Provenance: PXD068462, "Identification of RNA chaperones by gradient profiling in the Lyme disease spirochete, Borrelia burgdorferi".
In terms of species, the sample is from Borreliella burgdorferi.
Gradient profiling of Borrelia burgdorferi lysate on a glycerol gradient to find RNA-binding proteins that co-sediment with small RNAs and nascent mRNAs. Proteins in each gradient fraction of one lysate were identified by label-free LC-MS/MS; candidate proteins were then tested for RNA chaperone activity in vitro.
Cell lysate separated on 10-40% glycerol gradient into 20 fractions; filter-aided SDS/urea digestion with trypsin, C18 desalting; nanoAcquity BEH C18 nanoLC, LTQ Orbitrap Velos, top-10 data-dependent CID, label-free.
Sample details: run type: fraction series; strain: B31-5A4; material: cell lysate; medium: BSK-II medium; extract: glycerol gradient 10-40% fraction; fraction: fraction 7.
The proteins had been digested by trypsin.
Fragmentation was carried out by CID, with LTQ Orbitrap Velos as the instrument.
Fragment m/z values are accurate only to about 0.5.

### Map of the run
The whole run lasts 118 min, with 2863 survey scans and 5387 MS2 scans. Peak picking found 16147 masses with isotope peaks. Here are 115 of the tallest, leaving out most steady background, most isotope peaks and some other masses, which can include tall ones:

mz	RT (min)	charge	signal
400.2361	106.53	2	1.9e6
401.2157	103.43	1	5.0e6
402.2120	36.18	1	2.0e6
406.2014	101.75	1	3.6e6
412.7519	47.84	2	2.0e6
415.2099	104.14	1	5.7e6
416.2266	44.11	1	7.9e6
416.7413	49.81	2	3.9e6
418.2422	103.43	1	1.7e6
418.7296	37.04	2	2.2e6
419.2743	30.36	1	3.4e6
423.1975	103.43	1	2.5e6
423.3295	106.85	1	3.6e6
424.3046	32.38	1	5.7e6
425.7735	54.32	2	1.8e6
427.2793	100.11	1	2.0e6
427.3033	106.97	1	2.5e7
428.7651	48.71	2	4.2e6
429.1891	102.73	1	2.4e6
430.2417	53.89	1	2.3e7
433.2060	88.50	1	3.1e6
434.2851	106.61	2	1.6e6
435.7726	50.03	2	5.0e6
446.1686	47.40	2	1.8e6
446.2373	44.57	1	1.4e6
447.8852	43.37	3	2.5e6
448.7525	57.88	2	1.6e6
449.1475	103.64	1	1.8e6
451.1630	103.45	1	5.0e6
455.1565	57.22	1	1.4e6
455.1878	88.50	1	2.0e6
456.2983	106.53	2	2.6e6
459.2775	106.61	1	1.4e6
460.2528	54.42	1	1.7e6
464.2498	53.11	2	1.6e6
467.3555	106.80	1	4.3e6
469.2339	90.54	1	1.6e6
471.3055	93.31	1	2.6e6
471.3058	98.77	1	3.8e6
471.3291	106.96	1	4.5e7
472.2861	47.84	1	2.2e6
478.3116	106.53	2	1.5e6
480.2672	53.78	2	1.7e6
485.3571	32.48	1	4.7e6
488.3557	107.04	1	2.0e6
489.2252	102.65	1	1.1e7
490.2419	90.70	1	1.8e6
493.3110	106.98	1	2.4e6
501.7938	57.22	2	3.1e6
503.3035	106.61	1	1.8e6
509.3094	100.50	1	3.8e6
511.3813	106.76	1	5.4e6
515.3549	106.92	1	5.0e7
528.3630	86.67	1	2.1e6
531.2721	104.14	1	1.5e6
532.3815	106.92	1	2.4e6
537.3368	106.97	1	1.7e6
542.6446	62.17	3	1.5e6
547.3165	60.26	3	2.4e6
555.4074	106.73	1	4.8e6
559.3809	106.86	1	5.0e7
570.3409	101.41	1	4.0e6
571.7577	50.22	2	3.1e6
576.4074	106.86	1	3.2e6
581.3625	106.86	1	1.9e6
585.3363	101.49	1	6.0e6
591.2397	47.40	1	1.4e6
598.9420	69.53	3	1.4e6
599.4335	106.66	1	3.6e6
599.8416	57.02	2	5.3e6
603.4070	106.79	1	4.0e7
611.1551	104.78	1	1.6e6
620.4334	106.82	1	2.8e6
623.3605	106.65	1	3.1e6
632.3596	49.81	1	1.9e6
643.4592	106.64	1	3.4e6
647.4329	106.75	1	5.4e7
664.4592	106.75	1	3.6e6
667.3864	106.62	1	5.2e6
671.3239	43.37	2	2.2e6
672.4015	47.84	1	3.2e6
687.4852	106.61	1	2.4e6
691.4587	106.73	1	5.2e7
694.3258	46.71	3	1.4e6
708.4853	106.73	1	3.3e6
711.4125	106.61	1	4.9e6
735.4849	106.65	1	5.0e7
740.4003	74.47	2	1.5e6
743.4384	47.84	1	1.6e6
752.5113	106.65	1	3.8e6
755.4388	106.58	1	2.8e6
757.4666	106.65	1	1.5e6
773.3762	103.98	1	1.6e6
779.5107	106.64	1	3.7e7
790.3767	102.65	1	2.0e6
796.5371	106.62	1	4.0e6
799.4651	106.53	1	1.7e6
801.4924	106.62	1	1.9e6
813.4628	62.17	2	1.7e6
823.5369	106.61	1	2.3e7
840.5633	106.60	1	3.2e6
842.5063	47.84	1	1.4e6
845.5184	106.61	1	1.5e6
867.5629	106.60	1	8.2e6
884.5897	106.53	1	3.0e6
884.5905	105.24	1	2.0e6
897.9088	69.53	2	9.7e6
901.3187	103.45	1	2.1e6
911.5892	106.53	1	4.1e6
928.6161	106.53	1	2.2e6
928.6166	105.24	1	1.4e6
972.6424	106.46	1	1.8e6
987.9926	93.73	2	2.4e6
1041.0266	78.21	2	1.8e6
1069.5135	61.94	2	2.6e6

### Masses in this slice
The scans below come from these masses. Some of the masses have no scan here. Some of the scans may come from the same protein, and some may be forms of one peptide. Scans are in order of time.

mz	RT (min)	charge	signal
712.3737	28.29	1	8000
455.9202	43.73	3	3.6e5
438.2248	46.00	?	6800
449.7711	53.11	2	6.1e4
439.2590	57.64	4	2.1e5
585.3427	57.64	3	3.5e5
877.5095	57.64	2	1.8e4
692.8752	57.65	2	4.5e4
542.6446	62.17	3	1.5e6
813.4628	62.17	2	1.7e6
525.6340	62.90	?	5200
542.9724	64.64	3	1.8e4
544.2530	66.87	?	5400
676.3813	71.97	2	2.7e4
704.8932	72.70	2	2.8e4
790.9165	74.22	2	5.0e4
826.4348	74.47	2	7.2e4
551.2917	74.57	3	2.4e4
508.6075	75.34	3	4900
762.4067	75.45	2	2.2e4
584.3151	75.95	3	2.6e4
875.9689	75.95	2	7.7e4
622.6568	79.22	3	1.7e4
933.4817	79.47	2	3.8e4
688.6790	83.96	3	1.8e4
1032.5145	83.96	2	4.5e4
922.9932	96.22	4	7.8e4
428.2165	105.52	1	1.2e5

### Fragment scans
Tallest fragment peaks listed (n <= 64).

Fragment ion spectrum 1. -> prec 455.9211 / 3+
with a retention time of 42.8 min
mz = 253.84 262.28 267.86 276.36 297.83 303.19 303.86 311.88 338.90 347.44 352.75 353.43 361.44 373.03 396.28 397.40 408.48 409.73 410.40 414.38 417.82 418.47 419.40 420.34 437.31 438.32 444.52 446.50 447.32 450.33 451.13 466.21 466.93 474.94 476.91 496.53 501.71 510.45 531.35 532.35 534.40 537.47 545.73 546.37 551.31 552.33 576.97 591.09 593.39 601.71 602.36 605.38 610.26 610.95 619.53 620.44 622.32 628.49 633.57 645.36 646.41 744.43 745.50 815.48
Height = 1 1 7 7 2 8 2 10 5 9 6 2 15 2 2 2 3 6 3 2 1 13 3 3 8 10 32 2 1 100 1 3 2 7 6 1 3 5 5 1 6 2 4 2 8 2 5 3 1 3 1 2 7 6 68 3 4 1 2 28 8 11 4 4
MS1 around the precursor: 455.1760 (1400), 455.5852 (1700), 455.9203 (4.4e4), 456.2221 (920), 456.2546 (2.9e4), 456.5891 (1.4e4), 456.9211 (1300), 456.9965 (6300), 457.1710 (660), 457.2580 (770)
Likeliest peptide: KGIDHAVNLAAEK 99%
Fragment ions: 311.88 = b6^2; 361.44 = b7^2; 414.38 = b4; 418.47 = b8^2; 450.33 = p-H2O^3; 474.94 = b9^2; 476.91 = y9^2; 510.45 = b10^2; 531.35 = y5; 532.35 = y5+i; 551.31 = b5; 552.33 = b5+i; 619.53 = y12^2; 622.32 = b6; 645.36 = y6; 646.41 = y6+i; 744.43 = y7; 745.50 = y7+i; 815.48 = y8

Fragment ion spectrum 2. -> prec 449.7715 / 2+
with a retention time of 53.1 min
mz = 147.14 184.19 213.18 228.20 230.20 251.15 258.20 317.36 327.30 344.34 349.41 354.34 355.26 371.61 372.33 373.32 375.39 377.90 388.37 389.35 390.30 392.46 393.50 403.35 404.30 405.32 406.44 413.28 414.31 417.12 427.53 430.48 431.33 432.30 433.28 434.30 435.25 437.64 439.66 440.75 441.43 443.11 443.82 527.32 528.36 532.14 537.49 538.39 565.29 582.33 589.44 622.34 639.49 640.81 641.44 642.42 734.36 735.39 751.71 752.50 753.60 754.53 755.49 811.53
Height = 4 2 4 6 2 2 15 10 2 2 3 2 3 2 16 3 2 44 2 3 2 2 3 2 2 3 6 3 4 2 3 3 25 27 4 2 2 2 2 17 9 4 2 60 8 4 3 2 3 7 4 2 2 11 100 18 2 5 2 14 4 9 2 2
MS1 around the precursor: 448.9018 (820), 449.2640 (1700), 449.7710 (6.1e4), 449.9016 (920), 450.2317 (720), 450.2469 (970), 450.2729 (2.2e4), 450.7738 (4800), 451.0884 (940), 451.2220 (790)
Likeliest peptide: SGINPIGIK 99%
Fragment ions: 147.14 = y1; 230.20 = a3; 258.20 = b3; 317.36 = y3; 355.26 = b4-NH3; 372.33 = b4; 373.32 = b4+i; 377.90 = y7^2; 413.28 = y4-NH3; 430.48 = y4; 440.75 = p-H2O^2; 527.32 = y5; 528.36 = y5+i; 565.29 = b6-NH3; 582.33 = b6; 622.34 = b7-NH3; 641.44 = y6; 642.42 = y6+i; 735.39 = b8-NH3; 752.50 = b8; 753.60 = b8+i; 754.53 = y7; 755.49 = y7+i

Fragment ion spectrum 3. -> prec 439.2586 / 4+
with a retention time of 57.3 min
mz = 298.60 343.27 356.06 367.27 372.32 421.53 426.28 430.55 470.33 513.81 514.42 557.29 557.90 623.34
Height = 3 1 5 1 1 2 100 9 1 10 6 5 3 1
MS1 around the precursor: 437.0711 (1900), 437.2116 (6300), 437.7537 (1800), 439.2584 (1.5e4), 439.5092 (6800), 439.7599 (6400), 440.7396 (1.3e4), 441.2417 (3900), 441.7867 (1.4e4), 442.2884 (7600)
Likeliest peptide: EGLKNVSSGINPIGIKK 90%
Fragment ions: 513.81 = y10^2; 557.29 = y11^2

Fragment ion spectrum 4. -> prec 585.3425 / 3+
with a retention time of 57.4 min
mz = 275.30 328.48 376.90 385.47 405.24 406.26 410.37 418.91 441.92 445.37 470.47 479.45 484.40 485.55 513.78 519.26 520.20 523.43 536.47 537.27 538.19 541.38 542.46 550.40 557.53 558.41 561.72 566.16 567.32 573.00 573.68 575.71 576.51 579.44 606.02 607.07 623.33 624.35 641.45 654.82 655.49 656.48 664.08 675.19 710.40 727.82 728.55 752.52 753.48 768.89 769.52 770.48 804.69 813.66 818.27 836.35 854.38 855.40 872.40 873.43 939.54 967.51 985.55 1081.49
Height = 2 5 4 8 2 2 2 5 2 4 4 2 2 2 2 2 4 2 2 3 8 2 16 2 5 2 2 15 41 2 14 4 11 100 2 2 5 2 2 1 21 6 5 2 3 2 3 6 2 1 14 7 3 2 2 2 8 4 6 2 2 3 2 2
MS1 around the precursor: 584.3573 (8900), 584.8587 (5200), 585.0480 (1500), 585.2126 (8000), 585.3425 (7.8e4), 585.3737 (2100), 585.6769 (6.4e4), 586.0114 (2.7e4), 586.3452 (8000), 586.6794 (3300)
Likeliest peptide: EGLKNVSSGINPIGIKK 99%
Fragment ions: 385.47 = y7^2; 441.92 = y8^2; 445.37 = y4; 470.47 = y9^2; 542.46 = b5 or y16^3; 557.53 = y11^2; 579.44 = p-H2O^3; 607.07 = y12^2; 623.33 = b6-H2O; 624.35 = b6-H2O+i; 655.49 = y6; 656.48 = y6+i; 664.08 = y13^2; 710.40 = b7-H2O; 752.52 = y7-NH3; 753.48 = y7-NH3+i; 769.52 = y7; 770.48 = y7+i; 854.38 = b9-H2O; 855.40 = b9-H2O+i; 872.40 = b9; 873.43 = b9+i; 967.51 = b10-H2O; 985.55 = b10

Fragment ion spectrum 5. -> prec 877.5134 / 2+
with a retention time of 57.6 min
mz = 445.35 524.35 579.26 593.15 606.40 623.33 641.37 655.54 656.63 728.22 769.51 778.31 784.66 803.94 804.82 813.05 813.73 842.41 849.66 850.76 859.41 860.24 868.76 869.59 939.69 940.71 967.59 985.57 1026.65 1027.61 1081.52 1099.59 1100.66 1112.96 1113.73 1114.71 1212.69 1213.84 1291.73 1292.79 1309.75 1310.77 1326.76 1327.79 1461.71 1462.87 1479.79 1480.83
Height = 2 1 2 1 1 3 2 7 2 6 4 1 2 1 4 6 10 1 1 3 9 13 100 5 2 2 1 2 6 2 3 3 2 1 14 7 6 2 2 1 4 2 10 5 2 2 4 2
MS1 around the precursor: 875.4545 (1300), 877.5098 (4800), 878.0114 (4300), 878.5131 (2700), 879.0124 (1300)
The same neutral mass as scan 4, in a different charge state and at about the same time. Recurring here: scan 4's b10, y4, y6 and y7.
Likeliest peptide: EGLKNVSSGINPIGIKK 99%
Fragment ions: 445.35 = y4; 623.33 = b6-H2O; 641.37 = b6; 655.54 = y6; 656.63 = y6+i; 769.51 = y7; 813.05 = y16^2; 868.76 = p-H2O^2; 939.69 = y9; 940.71 = y9+i; 967.59 = b10-H2O; 985.57 = b10; 1026.65 = y10; 1027.61 = y10+i; 1081.52 = b11-H2O; 1099.59 = b11; 1100.66 = b11+i; 1113.73 = y11; 1114.71 = y11+i; 1212.69 = y12; 1213.84 = y12+i; 1291.73 = b13-H2O; 1326.76 = y13; 1327.79 = y13+i; 1461.71 = b15-H2O; 1479.79 = b15; 1480.83 = b15+i

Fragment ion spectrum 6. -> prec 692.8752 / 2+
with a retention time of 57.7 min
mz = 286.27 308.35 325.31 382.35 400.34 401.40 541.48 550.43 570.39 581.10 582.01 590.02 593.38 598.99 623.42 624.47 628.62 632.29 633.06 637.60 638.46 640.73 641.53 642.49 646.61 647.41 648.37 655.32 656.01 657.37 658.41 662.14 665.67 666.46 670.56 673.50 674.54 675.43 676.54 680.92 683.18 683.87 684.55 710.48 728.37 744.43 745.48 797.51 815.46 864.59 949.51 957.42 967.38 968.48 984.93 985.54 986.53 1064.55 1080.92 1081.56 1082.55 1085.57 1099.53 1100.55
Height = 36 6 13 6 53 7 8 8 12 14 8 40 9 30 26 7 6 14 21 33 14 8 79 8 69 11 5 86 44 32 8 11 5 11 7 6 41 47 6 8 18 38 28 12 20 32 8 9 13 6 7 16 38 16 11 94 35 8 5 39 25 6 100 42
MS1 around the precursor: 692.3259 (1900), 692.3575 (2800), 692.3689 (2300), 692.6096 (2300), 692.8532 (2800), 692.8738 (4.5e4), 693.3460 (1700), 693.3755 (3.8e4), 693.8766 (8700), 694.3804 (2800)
Relative to scan 4, this peptide measures about 369.27 Da lighter. Shared peaks include scan 4's b10. Moved by the same mass: that scan's y6 to 286.27 (y3 here), y7 to 400.34 (y4 here).
Likeliest peptide: EGLKNVSSGINPIG 99%
Fragment ions: 286.27 = y3; 382.35 = y4-H2O; 400.34 = y4; 401.40 = y4+i; 550.43 = b11^2; 570.39 = y6; 598.99 = b12^2; 623.42 = b6-H2O; 628.62 = y13^2; 641.53 = b6; 642.49 = b6+i; 657.37 = y7; 658.41 = y7+i; 683.87 = p-H2O^2; 710.48 = b7-H2O; 728.37 = b7; 744.43 = y8; 745.48 = y8+i; 797.51 = b8-H2O; 815.46 = b8; 957.42 = y10; 985.54 = b10; 986.53 = b10+i; 1081.56 = b11-H2O; 1085.57 = y11; 1099.53 = b11; 1100.55 = b11+i

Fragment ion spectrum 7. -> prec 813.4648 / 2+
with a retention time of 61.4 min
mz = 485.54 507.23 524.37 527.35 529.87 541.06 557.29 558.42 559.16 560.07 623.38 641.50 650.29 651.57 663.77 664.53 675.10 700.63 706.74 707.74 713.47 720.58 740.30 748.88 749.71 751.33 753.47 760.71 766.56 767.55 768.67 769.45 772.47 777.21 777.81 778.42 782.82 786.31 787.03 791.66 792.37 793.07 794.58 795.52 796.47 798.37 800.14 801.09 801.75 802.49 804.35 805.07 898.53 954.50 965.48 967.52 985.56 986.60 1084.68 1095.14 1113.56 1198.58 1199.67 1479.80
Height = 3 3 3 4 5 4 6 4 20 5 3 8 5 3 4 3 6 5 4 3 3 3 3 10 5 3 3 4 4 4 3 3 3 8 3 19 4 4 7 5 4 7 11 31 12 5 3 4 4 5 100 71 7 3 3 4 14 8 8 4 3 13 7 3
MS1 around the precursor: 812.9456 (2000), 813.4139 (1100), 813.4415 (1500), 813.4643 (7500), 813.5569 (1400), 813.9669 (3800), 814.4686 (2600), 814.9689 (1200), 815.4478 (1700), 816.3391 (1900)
Against scan 5, the neutral mass is about 128.10 Da lighter. Recurring here: scan 5's b15. Moved by the same mass, divided by the ion's charge: that scan's y6 to 527.35 (y5 here), y10 to 898.53 (y9 here), y12 to 1084.68 (y11 here), y13 to 1198.58 (y12 here), y16^2 to 748.88 (y15^2 here).
Likeliest peptide: EGLKNVSSGINPIGIK 99%
Fragment ions: 524.37 = b5-H2O; 527.35 = y5; 720.58 = y14^2; 748.88 = y15^2; 794.58 = y8-NH3; 798.37 = b8-NH3; 804.35 = p-H2O^2; 898.53 = y9; 985.56 = y10 or b10; 1084.68 = y11; 1198.58 = y12; 1199.67 = y12+i; 1479.80 = b15

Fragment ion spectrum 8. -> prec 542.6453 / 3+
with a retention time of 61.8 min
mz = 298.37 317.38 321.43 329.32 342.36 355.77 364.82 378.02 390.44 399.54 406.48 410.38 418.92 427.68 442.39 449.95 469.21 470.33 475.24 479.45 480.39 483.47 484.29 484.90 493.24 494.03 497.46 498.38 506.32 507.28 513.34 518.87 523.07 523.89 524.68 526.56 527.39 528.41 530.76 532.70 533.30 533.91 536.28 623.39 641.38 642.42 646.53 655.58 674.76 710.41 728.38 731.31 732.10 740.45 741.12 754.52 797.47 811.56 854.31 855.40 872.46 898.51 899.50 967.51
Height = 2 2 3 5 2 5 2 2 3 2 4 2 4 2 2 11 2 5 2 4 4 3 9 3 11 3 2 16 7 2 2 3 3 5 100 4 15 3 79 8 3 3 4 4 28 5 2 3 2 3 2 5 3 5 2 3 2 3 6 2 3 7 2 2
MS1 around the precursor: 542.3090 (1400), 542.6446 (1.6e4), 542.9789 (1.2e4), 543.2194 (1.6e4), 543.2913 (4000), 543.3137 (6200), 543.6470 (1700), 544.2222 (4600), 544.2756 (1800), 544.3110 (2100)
Compared with scan 5, the neutral mass is about 128.10 Da lighter. Moved by the same mass: that scan's y6 to 527.39 (y5 here), y9 to 811.56 (y8 here), y10 to 898.51 (y9 here).
Likeliest peptide: EGLKNVSSGINPIGIK 99%
Fragment ions: 449.95 = y9^2; 484.29 = b10-H2O^2 or y10-H2O^2; 493.24 = y10^2 or b10^2; 527.39 = y5; 528.41 = y5+i; 641.38 = y6 or b6; 710.41 = b7-H2O; 728.38 = b7; 754.52 = y7; 811.56 = y8; 872.46 = b9; 898.51 = y9; 899.50 = y9+i

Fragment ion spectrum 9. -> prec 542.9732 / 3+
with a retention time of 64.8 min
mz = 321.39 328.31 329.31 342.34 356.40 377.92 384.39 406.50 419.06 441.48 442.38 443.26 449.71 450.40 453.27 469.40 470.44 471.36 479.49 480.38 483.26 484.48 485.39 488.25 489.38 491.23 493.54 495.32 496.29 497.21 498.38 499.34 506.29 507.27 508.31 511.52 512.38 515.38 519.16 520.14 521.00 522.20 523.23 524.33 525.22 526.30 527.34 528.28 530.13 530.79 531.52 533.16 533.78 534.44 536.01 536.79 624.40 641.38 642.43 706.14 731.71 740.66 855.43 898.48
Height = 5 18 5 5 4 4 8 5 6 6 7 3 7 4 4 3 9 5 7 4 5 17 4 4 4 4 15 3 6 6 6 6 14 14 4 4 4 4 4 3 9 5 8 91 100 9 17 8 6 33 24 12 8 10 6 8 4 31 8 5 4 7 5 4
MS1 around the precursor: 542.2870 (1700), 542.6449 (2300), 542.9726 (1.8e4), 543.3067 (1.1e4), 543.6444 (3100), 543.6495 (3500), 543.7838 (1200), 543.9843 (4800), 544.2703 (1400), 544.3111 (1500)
Likeliest peptide: EGLKN[Deamidated]VSSGINPIGIK 75%
Fragment ions: 493.54 = y10^2; 525.22 = b5-H2O; 526.30 = b5-H2O+i; 527.34 = y5; 528.28 = y5+i; 533.78 = y11-H2O^2; 641.38 = y6; 898.48 = y9

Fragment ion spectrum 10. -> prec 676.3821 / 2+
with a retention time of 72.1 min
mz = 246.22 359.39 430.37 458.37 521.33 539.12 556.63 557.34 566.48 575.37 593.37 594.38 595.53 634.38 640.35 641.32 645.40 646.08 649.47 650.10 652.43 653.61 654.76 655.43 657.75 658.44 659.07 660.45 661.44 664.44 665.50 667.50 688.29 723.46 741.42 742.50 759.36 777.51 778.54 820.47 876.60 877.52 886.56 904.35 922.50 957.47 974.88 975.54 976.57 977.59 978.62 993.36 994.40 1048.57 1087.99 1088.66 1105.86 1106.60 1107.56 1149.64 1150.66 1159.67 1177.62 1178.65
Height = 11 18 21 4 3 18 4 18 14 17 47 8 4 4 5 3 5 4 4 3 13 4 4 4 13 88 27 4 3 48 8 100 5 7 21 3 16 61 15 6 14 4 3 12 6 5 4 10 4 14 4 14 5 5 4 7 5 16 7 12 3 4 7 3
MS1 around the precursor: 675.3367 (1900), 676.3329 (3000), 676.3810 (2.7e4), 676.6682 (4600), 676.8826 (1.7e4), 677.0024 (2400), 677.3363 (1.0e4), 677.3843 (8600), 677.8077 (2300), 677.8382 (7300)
Likeliest peptide: TTTATVLAYAIAR 99%
Fragment ions: 246.22 = y2; 359.39 = y3; 430.37 = y4; 458.37 = b5-H2O; 557.34 = b6-H2O; 566.48 = y11-H2O^2; 575.37 = b6 or y5-H2O; 593.37 = y5; 594.38 = y5+i; 660.45 = a7; 664.44 = y6; 665.50 = y6+i; 667.50 = p-H2O^2; 688.29 = b7; 741.42 = b8-H2O; 742.50 = b8-H2O+i; 759.36 = b8; 777.51 = y7; 778.54 = y7+i; 876.60 = y8; 877.52 = y8+i; 922.50 = b9; 975.54 = b10-H2O; 976.57 = b10-H2O+i; 977.59 = y9; 978.62 = y9+i; 1048.57 = y10; 1088.66 = b11-H2O; 1106.60 = b11; 1107.56 = b11+i; 1149.64 = y11; 1150.66 = y11+i; 1159.67 = b12-H2O; 1177.62 = b12; 1178.65 = b12+i

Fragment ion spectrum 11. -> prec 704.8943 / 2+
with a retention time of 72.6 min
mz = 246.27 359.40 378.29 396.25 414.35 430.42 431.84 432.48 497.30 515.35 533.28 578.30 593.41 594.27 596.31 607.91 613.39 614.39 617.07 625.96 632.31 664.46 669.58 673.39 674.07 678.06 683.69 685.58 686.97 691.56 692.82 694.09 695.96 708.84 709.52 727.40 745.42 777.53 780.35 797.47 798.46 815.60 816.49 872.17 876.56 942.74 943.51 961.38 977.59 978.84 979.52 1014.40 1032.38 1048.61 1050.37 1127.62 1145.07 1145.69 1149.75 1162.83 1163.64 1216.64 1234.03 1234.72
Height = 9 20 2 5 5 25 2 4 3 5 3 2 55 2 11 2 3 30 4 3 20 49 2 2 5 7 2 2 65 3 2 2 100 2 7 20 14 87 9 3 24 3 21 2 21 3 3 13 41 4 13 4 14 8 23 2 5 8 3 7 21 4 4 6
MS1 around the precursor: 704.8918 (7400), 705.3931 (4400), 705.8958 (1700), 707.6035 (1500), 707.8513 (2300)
Against scan 10, this peptide measures about 57.02 Da heavier. Recurring here: scan 10's y4, y5, y6, y7, y8, y9, y10 and y11. Shifted by that mass: scan 10's b7 to 745.42 (b8 here), b8 to 816.49 (b9 here), b9 to 979.52 (b10 here), b11 to 1163.64 (b12 here), b12 to 1234.72 (b13 here).
Likeliest peptide: GTTTATVLAYAIAR 99%
Fragment ions: 246.27 = y2; 359.40 = y3; 414.35 = b5-H2O; 430.42 = y4; 515.35 = b6-H2O; 533.28 = b6; 593.41 = y5; 594.27 = y5+i; 614.39 = b7-H2O; 625.96 = y12^2; 632.31 = b7; 664.46 = y6; 695.96 = p-H2O^2; 727.40 = b8-H2O; 745.42 = b8; 777.53 = y7; 798.46 = b9-H2O; 816.49 = b9; 876.56 = y8; 961.38 = b10-H2O; 977.59 = y9; 979.52 = b10; 1048.61 = y10; 1145.69 = b12-H2O; 1149.75 = y11; 1163.64 = b12; 1216.64 = b13-H2O; 1234.72 = b13

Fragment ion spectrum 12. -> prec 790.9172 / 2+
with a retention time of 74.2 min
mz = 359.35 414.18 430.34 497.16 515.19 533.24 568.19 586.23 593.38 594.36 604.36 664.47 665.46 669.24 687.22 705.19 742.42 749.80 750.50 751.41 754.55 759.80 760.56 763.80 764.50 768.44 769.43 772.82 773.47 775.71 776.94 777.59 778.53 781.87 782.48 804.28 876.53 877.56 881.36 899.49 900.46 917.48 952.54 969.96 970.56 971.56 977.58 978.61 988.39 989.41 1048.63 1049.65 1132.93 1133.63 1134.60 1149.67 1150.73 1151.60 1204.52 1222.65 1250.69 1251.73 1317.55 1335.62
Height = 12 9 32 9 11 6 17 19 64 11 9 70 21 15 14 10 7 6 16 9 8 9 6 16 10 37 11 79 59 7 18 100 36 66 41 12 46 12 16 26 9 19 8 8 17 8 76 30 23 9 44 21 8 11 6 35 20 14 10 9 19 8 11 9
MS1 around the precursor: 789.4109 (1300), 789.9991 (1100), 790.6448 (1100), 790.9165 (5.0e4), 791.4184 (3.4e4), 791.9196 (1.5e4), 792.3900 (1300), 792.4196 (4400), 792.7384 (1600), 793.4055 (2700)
Relative to scan 11, the neutral mass is about 172.05 Da heavier. The peaks in common include that scan's y4, y5, y6, y7, y8, y9, y10 and y11. Moved by the same mass: that scan's b7 to 804.28 (b9 here), b8 to 917.48 (b10 here), b9 to 988.39 (b11 here), b12 to 1335.62 (b14 here).
Likeliest peptide: GDGTTTATVLAYAIAR 99%
Fragment ions: 359.35 = y3; 414.18 = b5-H2O; 430.34 = y4; 515.19 = b6-H2O; 533.24 = b6; 586.23 = b7-H2O; 593.38 = y5; 594.36 = y5+i; 604.36 = b7; 664.47 = y6; 665.46 = y6+i; 687.22 = b8-H2O; 705.19 = b8 or y14^2; 777.59 = y7; 778.53 = y7+i; 781.87 = p-H2O^2; 804.28 = b9; 876.53 = y8; 877.56 = y8+i; 899.49 = b10-H2O; 900.46 = b10-H2O+i; 917.48 = b10; 970.56 = b11-H2O; 971.56 = b11-H2O+i; 977.58 = y9; 978.61 = y9+i; 988.39 = b11; 989.41 = b11+i; 1048.63 = y10; 1049.65 = y10+i; 1133.63 = b12-H2O; 1134.60 = b12-H2O+i; 1149.67 = y11; 1150.73 = y11+i; 1204.52 = b13-H2O; 1222.65 = b13; 1250.69 = y12; 1251.73 = y12+i; 1335.62 = b14

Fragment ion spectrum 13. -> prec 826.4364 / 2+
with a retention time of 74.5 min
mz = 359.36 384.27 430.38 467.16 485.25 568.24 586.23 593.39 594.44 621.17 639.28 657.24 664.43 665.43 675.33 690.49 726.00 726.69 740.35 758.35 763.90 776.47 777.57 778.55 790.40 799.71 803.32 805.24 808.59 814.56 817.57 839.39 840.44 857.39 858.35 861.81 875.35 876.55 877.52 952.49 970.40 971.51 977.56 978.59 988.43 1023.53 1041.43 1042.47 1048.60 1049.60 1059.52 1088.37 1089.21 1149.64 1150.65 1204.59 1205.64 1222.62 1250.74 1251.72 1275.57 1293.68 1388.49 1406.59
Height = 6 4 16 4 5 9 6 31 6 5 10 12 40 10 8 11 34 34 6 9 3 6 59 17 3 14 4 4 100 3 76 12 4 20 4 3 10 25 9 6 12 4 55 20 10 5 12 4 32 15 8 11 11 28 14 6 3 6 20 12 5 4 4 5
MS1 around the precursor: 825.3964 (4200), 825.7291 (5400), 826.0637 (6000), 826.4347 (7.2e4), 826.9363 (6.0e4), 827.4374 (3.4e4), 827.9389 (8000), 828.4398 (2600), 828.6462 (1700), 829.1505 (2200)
Compared with scan 12, the neutral mass is about 71.04 Da heavier. Recurring here: that scan's y5, y6, y7, y8, y9, y10, y11 and y12. Shifted by that mass: scan 12's b7 to 675.33 (b8 here), b9 to 875.35 (b10 here), b10 to 988.43 (b11 here), b11 to 1059.52 (b12 here), b13 to 1293.68 (b14 here).
Likeliest peptide: AGDGTTTATVLAYAIAR 99%
Fragment ions: 359.36 = y3; 384.27 = b5-H2O; 430.38 = y4; 485.25 = b6-H2O; 586.23 = b7-H2O; 593.39 = y5; 594.44 = y5+i; 657.24 = b8-H2O; 664.43 = y6; 665.43 = y6+i; 675.33 = b8; 758.35 = b9-H2O; 776.47 = b9; 777.57 = y7; 778.55 = y7+i; 817.57 = p-H2O^2; 857.39 = b10-H2O; 858.35 = b10-H2O+i; 875.35 = b10; 876.55 = y8; 877.52 = y8+i; 977.56 = y9; 978.59 = y9+i; 988.43 = b11; 1048.60 = y10; 1049.60 = y10+i; 1059.52 = b12; 1149.64 = y11; 1150.65 = y11+i; 1204.59 = b13-H2O; 1222.62 = b13; 1250.74 = y12; 1251.72 = y12+i; 1275.57 = b14-H2O; 1293.68 = b14

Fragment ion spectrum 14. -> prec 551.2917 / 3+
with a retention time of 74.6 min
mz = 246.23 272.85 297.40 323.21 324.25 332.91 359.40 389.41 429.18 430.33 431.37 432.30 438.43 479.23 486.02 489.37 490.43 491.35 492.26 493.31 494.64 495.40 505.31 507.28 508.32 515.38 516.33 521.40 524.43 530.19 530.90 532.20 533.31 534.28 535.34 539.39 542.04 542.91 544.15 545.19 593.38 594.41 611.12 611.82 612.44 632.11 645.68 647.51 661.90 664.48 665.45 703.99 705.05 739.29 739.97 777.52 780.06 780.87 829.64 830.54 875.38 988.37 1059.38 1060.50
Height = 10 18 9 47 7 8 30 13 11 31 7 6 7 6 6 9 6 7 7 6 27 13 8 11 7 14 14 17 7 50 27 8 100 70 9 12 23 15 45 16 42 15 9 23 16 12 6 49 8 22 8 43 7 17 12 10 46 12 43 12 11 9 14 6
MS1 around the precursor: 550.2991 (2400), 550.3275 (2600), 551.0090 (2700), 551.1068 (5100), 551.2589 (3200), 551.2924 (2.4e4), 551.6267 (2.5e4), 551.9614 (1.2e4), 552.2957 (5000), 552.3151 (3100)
Same neutral mass as scan 13, in a different charge state and at about the same time. The peaks in common include scan 13's b10, b11, y3, y4, y5, y6 and y7.
Likeliest peptide: AGDGTTTATVLAYAIAR 99%
Fragment ions: 246.23 = y2; 297.40 = y5^2; 332.91 = y6^2; 359.40 = y3; 430.33 = y4; 431.37 = y4+i; 438.43 = b10^2; 486.02 = b11-H2O^2; 489.37 = y9^2; 521.40 = b12-H2O^2; 530.19 = b12^2; 593.38 = y5; 594.41 = y5+i; 611.82 = b13^2; 647.51 = b14^2; 664.48 = y6; 665.45 = y6+i; 703.99 = b15^2; 777.52 = y7; 875.38 = b10; 988.37 = b11

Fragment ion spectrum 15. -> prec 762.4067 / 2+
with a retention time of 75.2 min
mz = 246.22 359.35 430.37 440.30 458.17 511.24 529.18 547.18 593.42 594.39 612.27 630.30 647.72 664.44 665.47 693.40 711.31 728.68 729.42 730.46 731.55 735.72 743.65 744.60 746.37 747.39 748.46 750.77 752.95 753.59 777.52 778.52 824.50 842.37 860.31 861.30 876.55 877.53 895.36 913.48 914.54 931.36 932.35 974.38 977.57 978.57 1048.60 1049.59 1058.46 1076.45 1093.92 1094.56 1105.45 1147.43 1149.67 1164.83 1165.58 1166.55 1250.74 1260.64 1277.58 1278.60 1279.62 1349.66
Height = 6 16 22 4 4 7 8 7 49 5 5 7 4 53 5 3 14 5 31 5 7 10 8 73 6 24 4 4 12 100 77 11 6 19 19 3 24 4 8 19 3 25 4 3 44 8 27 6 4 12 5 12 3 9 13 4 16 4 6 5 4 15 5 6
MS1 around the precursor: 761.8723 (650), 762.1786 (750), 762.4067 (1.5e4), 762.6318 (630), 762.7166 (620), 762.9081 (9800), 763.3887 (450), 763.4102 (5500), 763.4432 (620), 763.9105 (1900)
Relative to scan 12, this peptide measures about 57.02 Da lighter. Shared peaks include scan 12's y5, y6, y7, y8, y9, y10, y11 and y12. Moved by the same mass: that scan's b7 to 547.18 (b6 here), b9 to 747.39 (b8 here), b10 to 860.31 (b9 here), b11 to 931.36 (b10 here), b13 to 1165.58 (b12 here).
Likeliest peptide: DGTTTATVLAYAIAR 99%
Fragment ions: 359.35 = y3; 430.37 = y4; 458.17 = b5-H2O; 529.18 = b6-H2O; 547.18 = b6; 593.42 = y5; 594.39 = y5+i; 630.30 = b7-H2O; 664.44 = y6; 665.47 = y6+i; 729.42 = b8-H2O; 730.46 = b8-H2O+i; 747.39 = b8; 748.46 = b8+i; 753.59 = p-H2O^2; 777.52 = y7; 778.52 = y7+i; 842.37 = b9-H2O; 860.31 = b9; 861.30 = b9+i; 876.55 = y8; 877.53 = y8+i; 913.48 = b10-H2O; 914.54 = b10-H2O+i; 931.36 = b10; 932.35 = b10+i; 977.57 = y9; 978.57 = y9+i; 1048.60 = y10; 1049.59 = y10+i; 1076.45 = b11-H2O; 1094.56 = b11; 1149.67 = y11; 1165.58 = b12; 1166.55 = b12+i; 1250.74 = y12; 1260.64 = b13-H2O; 1278.60 = b13; 1279.62 = b13+i; 1349.66 = b14

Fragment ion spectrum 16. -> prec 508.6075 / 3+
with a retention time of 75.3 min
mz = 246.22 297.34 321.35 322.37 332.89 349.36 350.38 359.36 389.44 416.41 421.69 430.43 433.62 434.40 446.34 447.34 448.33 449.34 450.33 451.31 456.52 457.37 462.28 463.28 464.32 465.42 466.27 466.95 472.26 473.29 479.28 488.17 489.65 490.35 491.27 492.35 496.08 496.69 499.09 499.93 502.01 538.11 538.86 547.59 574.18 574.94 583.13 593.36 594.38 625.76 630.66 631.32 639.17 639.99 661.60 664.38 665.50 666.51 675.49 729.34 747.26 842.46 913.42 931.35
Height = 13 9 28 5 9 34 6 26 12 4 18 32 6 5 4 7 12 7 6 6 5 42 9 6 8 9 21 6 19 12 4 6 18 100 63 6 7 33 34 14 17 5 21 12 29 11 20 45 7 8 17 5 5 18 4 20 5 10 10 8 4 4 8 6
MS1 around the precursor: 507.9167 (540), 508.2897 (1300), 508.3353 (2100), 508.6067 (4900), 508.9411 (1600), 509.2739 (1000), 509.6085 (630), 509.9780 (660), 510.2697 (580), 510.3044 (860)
The same neutral mass as scan 15, at another charge and at about the same time. Shared peaks include scan 15's y3, y4, y5 and y6.
Likeliest peptide: DGTTTATVLAYAIAR 99%
Fragment ions: 246.22 = y2; 297.34 = y5^2; 332.89 = y6^2; 359.36 = y3; 389.44 = y7^2; 430.43 = y4; 457.37 = b10-H2O^2; 466.27 = b10^2; 489.65 = y9^2; 538.86 = b11-H2O^2; 593.36 = y5; 594.38 = y5+i; 639.99 = b13^2; 664.38 = y6; 665.50 = y6+i; 666.51 = b14-H2O^2; 675.49 = b14^2; 842.46 = b9-H2O

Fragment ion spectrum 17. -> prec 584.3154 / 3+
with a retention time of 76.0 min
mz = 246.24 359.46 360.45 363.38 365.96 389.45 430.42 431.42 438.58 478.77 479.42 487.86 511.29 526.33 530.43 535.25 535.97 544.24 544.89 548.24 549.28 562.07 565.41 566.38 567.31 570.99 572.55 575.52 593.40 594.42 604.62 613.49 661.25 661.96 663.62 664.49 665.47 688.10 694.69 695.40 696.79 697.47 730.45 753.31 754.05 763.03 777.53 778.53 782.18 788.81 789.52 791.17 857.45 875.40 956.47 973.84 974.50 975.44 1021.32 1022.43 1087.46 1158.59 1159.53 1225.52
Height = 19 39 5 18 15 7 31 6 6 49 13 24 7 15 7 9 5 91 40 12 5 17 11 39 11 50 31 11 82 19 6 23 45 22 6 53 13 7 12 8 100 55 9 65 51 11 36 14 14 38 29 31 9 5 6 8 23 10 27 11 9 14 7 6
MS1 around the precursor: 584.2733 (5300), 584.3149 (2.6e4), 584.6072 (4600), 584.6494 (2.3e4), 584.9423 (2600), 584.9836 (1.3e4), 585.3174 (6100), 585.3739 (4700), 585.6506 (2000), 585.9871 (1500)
Relative to scan 13, the neutral mass is about 99.07 Da heavier. Shared peaks include that scan's y3, y4, y5, y6 and y7. Moved by the same mass: that scan's b9 to 875.40 (b10 here), b10 to 974.50 (b11 here), b12 to 1158.59 (b13 here).
Likeliest peptide: VAGDGTTTATVLAYAIAR 99%
Fragment ions: 246.24 = y2; 359.46 = y3; 360.45 = y3+i; 389.45 = y7^2; 430.42 = y4; 431.42 = y4+i; 438.58 = b10^2; 478.77 = b11-H2O^2; 487.86 = b11^2; 544.24 = b12^2; 570.99 = b13-H2O^2; 575.52 = y11^2; 593.40 = y5; 594.42 = y5+i; 661.25 = b14^2; 664.49 = y6; 665.47 = y6+i; 688.10 = b15-H2O^2; 696.79 = b15^2; 753.31 = b16^2; 777.53 = y7; 778.53 = y7+i; 782.18 = y16-H2O^2; 788.81 = b17^2; 791.17 = y16^2; 857.45 = b10-H2O; 875.40 = b10; 956.47 = b11-H2O; 974.50 = b11; 975.44 = b11+i; 1158.59 = b13; 1159.53 = b13+i

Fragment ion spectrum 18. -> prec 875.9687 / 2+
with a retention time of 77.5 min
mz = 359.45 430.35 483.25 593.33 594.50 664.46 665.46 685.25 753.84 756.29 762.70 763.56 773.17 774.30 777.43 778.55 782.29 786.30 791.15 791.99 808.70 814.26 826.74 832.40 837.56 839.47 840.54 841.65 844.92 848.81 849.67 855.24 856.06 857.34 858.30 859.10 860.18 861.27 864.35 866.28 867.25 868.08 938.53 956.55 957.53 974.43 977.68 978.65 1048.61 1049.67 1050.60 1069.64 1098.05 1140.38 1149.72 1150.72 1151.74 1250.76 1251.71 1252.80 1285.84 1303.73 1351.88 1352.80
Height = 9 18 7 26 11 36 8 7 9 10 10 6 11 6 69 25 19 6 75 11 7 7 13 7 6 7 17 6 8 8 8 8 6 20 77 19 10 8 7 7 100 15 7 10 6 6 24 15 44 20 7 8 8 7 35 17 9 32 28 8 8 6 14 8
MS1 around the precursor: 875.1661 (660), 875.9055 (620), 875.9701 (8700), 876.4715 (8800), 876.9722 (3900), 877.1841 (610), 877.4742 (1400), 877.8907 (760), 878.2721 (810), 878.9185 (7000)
Same neutral mass as scan 17, at another charge, but 2 min later. The peaks in common include scan 17's b11, y4, y5, y6, y7 and y16^2.
Likeliest peptide: VAGDGTTTATVLAYAIAR 99%
Fragment ions: 430.35 = y4; 483.25 = b6-H2O; 593.33 = y5; 594.50 = y5+i; 664.46 = y6; 665.46 = y6+i; 685.25 = b8-H2O; 762.70 = y15^2; 777.43 = y7; 778.55 = y7+i; 791.15 = y16^2; 826.74 = y17^2; 867.25 = p-H2O^2; 956.55 = b11-H2O; 974.43 = b11; 977.68 = y9; 978.65 = y9+i; 1048.61 = y10; 1049.67 = y10+i; 1069.64 = b12-H2O; 1149.72 = y11; 1150.72 = y11+i; 1250.76 = y12; 1251.71 = y12+i; 1303.73 = b14-H2O; 1351.88 = y13; 1352.80 = y13+i

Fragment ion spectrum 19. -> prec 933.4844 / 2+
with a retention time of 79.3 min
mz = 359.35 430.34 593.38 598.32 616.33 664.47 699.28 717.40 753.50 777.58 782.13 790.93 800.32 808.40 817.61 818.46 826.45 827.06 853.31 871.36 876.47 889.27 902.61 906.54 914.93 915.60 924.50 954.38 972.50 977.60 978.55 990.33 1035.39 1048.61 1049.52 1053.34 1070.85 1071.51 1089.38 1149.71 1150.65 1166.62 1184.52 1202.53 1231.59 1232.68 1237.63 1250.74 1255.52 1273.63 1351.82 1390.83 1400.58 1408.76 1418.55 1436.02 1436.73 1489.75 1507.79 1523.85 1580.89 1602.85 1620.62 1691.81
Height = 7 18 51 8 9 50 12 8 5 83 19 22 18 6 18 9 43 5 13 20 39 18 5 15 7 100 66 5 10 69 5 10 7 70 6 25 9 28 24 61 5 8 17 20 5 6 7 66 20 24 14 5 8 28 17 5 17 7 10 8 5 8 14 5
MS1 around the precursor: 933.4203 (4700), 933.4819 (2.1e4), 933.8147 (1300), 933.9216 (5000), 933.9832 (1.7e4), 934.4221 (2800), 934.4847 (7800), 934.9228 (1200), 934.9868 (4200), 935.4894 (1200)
Against scan 17, the neutral mass is about 115.03 Da heavier. The peaks in common include that scan's y3, y4, y5, y6, y7 and y16^2. Moved by the same mass: scan 17's b10 to 990.33 (b11 here), b11 to 1089.38 (b12 here), b13 to 1273.63 (b14 here).
Likeliest peptide: DVAGDGTTTATVLAYAIAR 99%
Fragment ions: 359.35 = y3; 430.34 = y4; 593.38 = y5; 598.32 = b7-H2O; 616.33 = b7; 664.47 = y6; 699.28 = b8-H2O; 717.40 = b8; 753.50 = y15-H2O^2; 777.58 = y7; 782.13 = y16-H2O^2; 790.93 = y16^2; 800.32 = b9-H2O; 817.61 = y17-H2O^2; 826.45 = y17^2; 871.36 = b10-H2O; 876.47 = y8; 889.27 = b10; 924.50 = p-H2O^2; 972.50 = b11-H2O; 977.60 = y9; 978.55 = y9+i; 990.33 = b11; 1048.61 = y10; 1049.52 = y10+i; 1071.51 = b12-H2O; 1089.38 = b12; 1149.71 = y11; 1150.65 = y11+i; 1184.52 = b13-H2O; 1202.53 = b13; 1232.68 = y12-H2O; 1250.74 = y12; 1273.63 = b14; 1351.82 = y13; 1390.83 = y14-H2O; 1408.76 = y14; 1436.73 = b15; 1489.75 = b16-H2O; 1507.79 = b16; 1523.85 = y15; 1580.89 = y16; 1602.85 = b17-H2O; 1691.81 = b18

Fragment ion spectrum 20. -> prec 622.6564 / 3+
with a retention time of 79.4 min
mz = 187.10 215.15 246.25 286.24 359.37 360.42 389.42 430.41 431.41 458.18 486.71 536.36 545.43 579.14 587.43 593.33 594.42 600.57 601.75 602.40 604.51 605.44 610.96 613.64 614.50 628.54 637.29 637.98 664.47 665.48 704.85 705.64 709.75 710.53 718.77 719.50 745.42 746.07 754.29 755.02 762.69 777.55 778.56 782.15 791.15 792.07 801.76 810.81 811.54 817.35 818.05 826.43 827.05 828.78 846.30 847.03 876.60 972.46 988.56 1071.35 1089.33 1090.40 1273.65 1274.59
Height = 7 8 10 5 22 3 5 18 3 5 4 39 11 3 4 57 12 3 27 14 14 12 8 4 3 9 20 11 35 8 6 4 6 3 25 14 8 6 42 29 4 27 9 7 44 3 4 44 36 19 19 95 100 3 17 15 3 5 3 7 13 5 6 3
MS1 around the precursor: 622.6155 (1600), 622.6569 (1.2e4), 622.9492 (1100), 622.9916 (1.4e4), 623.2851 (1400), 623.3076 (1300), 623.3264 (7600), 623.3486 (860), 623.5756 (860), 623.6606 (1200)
Same neutral mass as scan 19, at another charge and at about the same time. Recurring here: that scan's y3, y4, y5, y6, y7, y8, y16^2 and y17^2.
Likeliest peptide: DVAGDGTTTATVLAYAIAR 99%
Fragment ions: 187.10 = a2; 215.15 = b2; 246.25 = y2; 286.24 = b3; 359.37 = y3; 360.42 = y3+i; 389.42 = y7^2; 430.41 = y4; 431.41 = y4+i; 458.18 = b5; 536.36 = b12-H2O^2; 545.43 = b12^2; 593.33 = y5; 594.42 = y5+i; 601.75 = b13^2; 628.54 = b14-H2O^2; 637.29 = b14^2; 664.47 = y6; 665.48 = y6+i; 704.85 = y14^2; 718.77 = b15^2; 745.42 = b16-H2O^2; 754.29 = b16^2; 762.69 = y15^2; 777.55 = y7; 778.56 = y7+i; 782.15 = y16-H2O^2; 791.15 = y16^2; 810.81 = b17^2; 826.43 = y17^2; 846.30 = b18^2; 876.60 = y8; 972.46 = b11-H2O; 1273.65 = b14; 1274.59 = b14+i

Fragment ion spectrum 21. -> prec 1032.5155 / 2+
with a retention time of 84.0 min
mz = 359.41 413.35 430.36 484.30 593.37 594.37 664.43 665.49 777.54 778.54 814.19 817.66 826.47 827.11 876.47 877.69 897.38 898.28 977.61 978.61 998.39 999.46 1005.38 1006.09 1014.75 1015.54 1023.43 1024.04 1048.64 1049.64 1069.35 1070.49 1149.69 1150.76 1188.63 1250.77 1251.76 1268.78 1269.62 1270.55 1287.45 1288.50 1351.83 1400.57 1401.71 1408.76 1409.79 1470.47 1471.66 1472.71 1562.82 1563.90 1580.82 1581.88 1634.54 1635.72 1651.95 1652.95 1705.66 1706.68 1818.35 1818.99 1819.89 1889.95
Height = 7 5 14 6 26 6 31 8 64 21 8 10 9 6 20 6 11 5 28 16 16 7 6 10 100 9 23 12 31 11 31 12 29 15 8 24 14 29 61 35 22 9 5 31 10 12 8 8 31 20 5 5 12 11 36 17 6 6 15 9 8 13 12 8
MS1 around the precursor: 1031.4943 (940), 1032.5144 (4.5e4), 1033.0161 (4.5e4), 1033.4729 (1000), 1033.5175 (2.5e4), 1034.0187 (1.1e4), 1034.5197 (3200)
Relative to scan 19, this peptide measures about 198.06 Da heavier. Recurring here: that scan's y9, y10, y11, y12, y13, y14, y16 and y17^2. Moved by the same mass: scan 19's b7 to 814.19 (b9 here), b11 to 1188.63 (b13 here), b12 to 1287.45 (b14 here), b13 to 1400.57 (b15 here), b14 to 1471.66 (b16 here).
Likeliest peptide: TN[Ammonia-loss]DVAGDGTTTATVLAYAIAR 70%
Fragment ions: 359.41 = y3; 430.36 = y4; 484.30 = b5; 593.37 = y5; 594.37 = y5+i; 664.43 = y6; 665.49 = y6+i; 777.54 = y7; 778.54 = y7+i; 814.19 = b9; 817.66 = y17-H2O^2; 826.47 = y17^2; 876.47 = y8; 897.38 = b10-H2O; 977.61 = y9; 978.61 = y9+i; 998.39 = b11-H2O; 1023.43 = p-H2O^2; 1048.64 = y10; 1049.64 = y10+i; 1069.35 = b12-H2O; 1149.69 = y11; 1150.76 = y11+i; 1188.63 = b13; 1250.77 = y12; 1251.76 = y12+i; 1269.62 = b14-H2O; 1270.55 = b14-H2O+i; 1287.45 = b14; 1288.50 = b14+i; 1351.83 = y13; 1400.57 = b15; 1401.71 = b15+i; 1408.76 = y14; 1409.79 = y14+i; 1471.66 = b16; 1472.71 = b16+i; 1562.82 = y16-H2O; 1580.82 = y16; 1581.88 = y16+i; 1634.54 = b17; 1635.72 = b17+i; 1651.95 = y17; 1652.95 = y17+i; 1705.66 = b18; 1706.68 = b18+i; 1818.99 = b19; 1819.89 = b19+i; 1889.95 = b20

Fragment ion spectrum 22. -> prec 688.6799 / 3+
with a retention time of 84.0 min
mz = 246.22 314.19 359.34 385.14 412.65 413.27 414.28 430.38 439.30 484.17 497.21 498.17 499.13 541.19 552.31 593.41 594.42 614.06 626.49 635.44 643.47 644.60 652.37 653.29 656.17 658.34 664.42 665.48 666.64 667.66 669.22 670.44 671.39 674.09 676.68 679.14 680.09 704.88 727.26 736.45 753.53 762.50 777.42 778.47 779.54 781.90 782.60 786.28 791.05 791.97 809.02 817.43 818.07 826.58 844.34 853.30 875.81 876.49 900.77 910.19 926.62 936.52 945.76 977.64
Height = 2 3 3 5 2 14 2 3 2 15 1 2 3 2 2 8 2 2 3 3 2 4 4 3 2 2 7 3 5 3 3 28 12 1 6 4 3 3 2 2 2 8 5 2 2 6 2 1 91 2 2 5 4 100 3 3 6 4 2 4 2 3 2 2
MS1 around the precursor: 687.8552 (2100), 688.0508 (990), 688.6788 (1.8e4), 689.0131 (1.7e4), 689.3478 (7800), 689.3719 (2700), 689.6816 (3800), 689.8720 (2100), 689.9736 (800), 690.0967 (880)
Compared with scan 19, the neutral mass is about 198.06 Da heavier. The peaks in common include scan 19's y3, y4, y5, y6, y7, y16^2 and y17^2.
Likeliest peptide: TN[Ammonia-loss]DVAGDGTTTATVLAYAIAR 70%
Fragment ions: 314.19 = b3; 359.34 = y3; 413.27 = b4; 414.28 = b4+i; 430.38 = y4; 484.17 = b5; 541.19 = b6; 593.41 = y5; 594.42 = y5+i; 656.17 = b7; 664.42 = y6; 665.48 = y6+i; 736.45 = b16^2; 762.50 = y15^2; 777.42 = y7; 778.47 = y7+i; 791.05 = y16^2; 826.58 = y17^2

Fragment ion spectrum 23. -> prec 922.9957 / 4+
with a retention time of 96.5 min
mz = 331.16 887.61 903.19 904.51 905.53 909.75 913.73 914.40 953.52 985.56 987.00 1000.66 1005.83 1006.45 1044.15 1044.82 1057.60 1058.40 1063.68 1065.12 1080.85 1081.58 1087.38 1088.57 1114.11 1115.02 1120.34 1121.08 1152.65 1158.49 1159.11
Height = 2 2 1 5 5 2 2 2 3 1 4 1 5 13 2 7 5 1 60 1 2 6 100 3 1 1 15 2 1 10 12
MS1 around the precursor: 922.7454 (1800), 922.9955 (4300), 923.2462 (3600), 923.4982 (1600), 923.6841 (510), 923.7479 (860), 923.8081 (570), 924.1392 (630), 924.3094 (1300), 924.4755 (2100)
Likeliest peptide: TNDVAGDGTTTATVLAYAIAREGLKNVSSGINPIGIK at M+1 80%
Fragment ions: 331.16 = b3; 904.51 = a10; 953.52 = y28^3; 987.00 = y29^3; 1063.68 = y32^3; 1120.34 = y34^3; 1158.49 = y35^3

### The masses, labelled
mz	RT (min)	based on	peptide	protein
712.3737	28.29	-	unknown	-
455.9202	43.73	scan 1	KGIDHAVNLAAEK	groEL
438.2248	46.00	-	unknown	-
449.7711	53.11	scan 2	SGINPIGIK	groEL
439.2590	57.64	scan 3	EGLKNVSSGINPIGIKK	groEL
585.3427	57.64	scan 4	EGLKNVSSGINPIGIKK	groEL
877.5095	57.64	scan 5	EGLKNVSSGINPIGIKK	groEL
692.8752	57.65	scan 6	EGLKNVSSGINPIG	groEL
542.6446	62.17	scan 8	EGLKNVSSGINPIGIK	groEL
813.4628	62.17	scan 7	EGLKNVSSGINPIGIK	groEL
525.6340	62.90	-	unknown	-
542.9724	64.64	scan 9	EGLKN[Deamidated]VSSGINPIGIK (uncertain)	groEL, if the peptide is right
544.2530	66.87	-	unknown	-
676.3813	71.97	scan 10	TTTATVLAYAIAR	groEL
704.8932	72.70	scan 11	GTTTATVLAYAIAR	groEL
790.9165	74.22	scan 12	GDGTTTATVLAYAIAR	groEL
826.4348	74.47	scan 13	AGDGTTTATVLAYAIAR	groEL
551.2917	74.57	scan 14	AGDGTTTATVLAYAIAR	groEL
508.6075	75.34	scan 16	DGTTTATVLAYAIAR	groEL
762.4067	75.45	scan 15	DGTTTATVLAYAIAR	groEL
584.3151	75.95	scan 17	VAGDGTTTATVLAYAIAR	groEL
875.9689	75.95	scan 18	VAGDGTTTATVLAYAIAR	groEL
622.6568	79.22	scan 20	DVAGDGTTTATVLAYAIAR	groEL
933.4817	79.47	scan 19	DVAGDGTTTATVLAYAIAR	groEL
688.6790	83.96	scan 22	TN[Ammonia-loss]DVAGDGTTTATVLAYAIAR (uncertain)	groEL, if the peptide is right
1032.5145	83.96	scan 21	TN[Ammonia-loss]DVAGDGTTTATVLAYAIAR (uncertain)	groEL, if the peptide is right
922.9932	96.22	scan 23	TNDVAGDGTTTATVLAYAIAREGLKNVSSGINPIGIK at M+1 (uncertain)	groEL, if the peptide is right
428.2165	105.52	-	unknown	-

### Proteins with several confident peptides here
- Scans 1, 2, 3, 4, 5, 6, 7, 8, 10, 11, 12, 13, 14, 15, 16, 17, 18, 19 and 20: 12 peptides of Chaperonin GroEL (groEL, P0C923). These scans cover residues 82-129 of its 545 residues. Scans 9, 21, 22 and 23 may belong here too.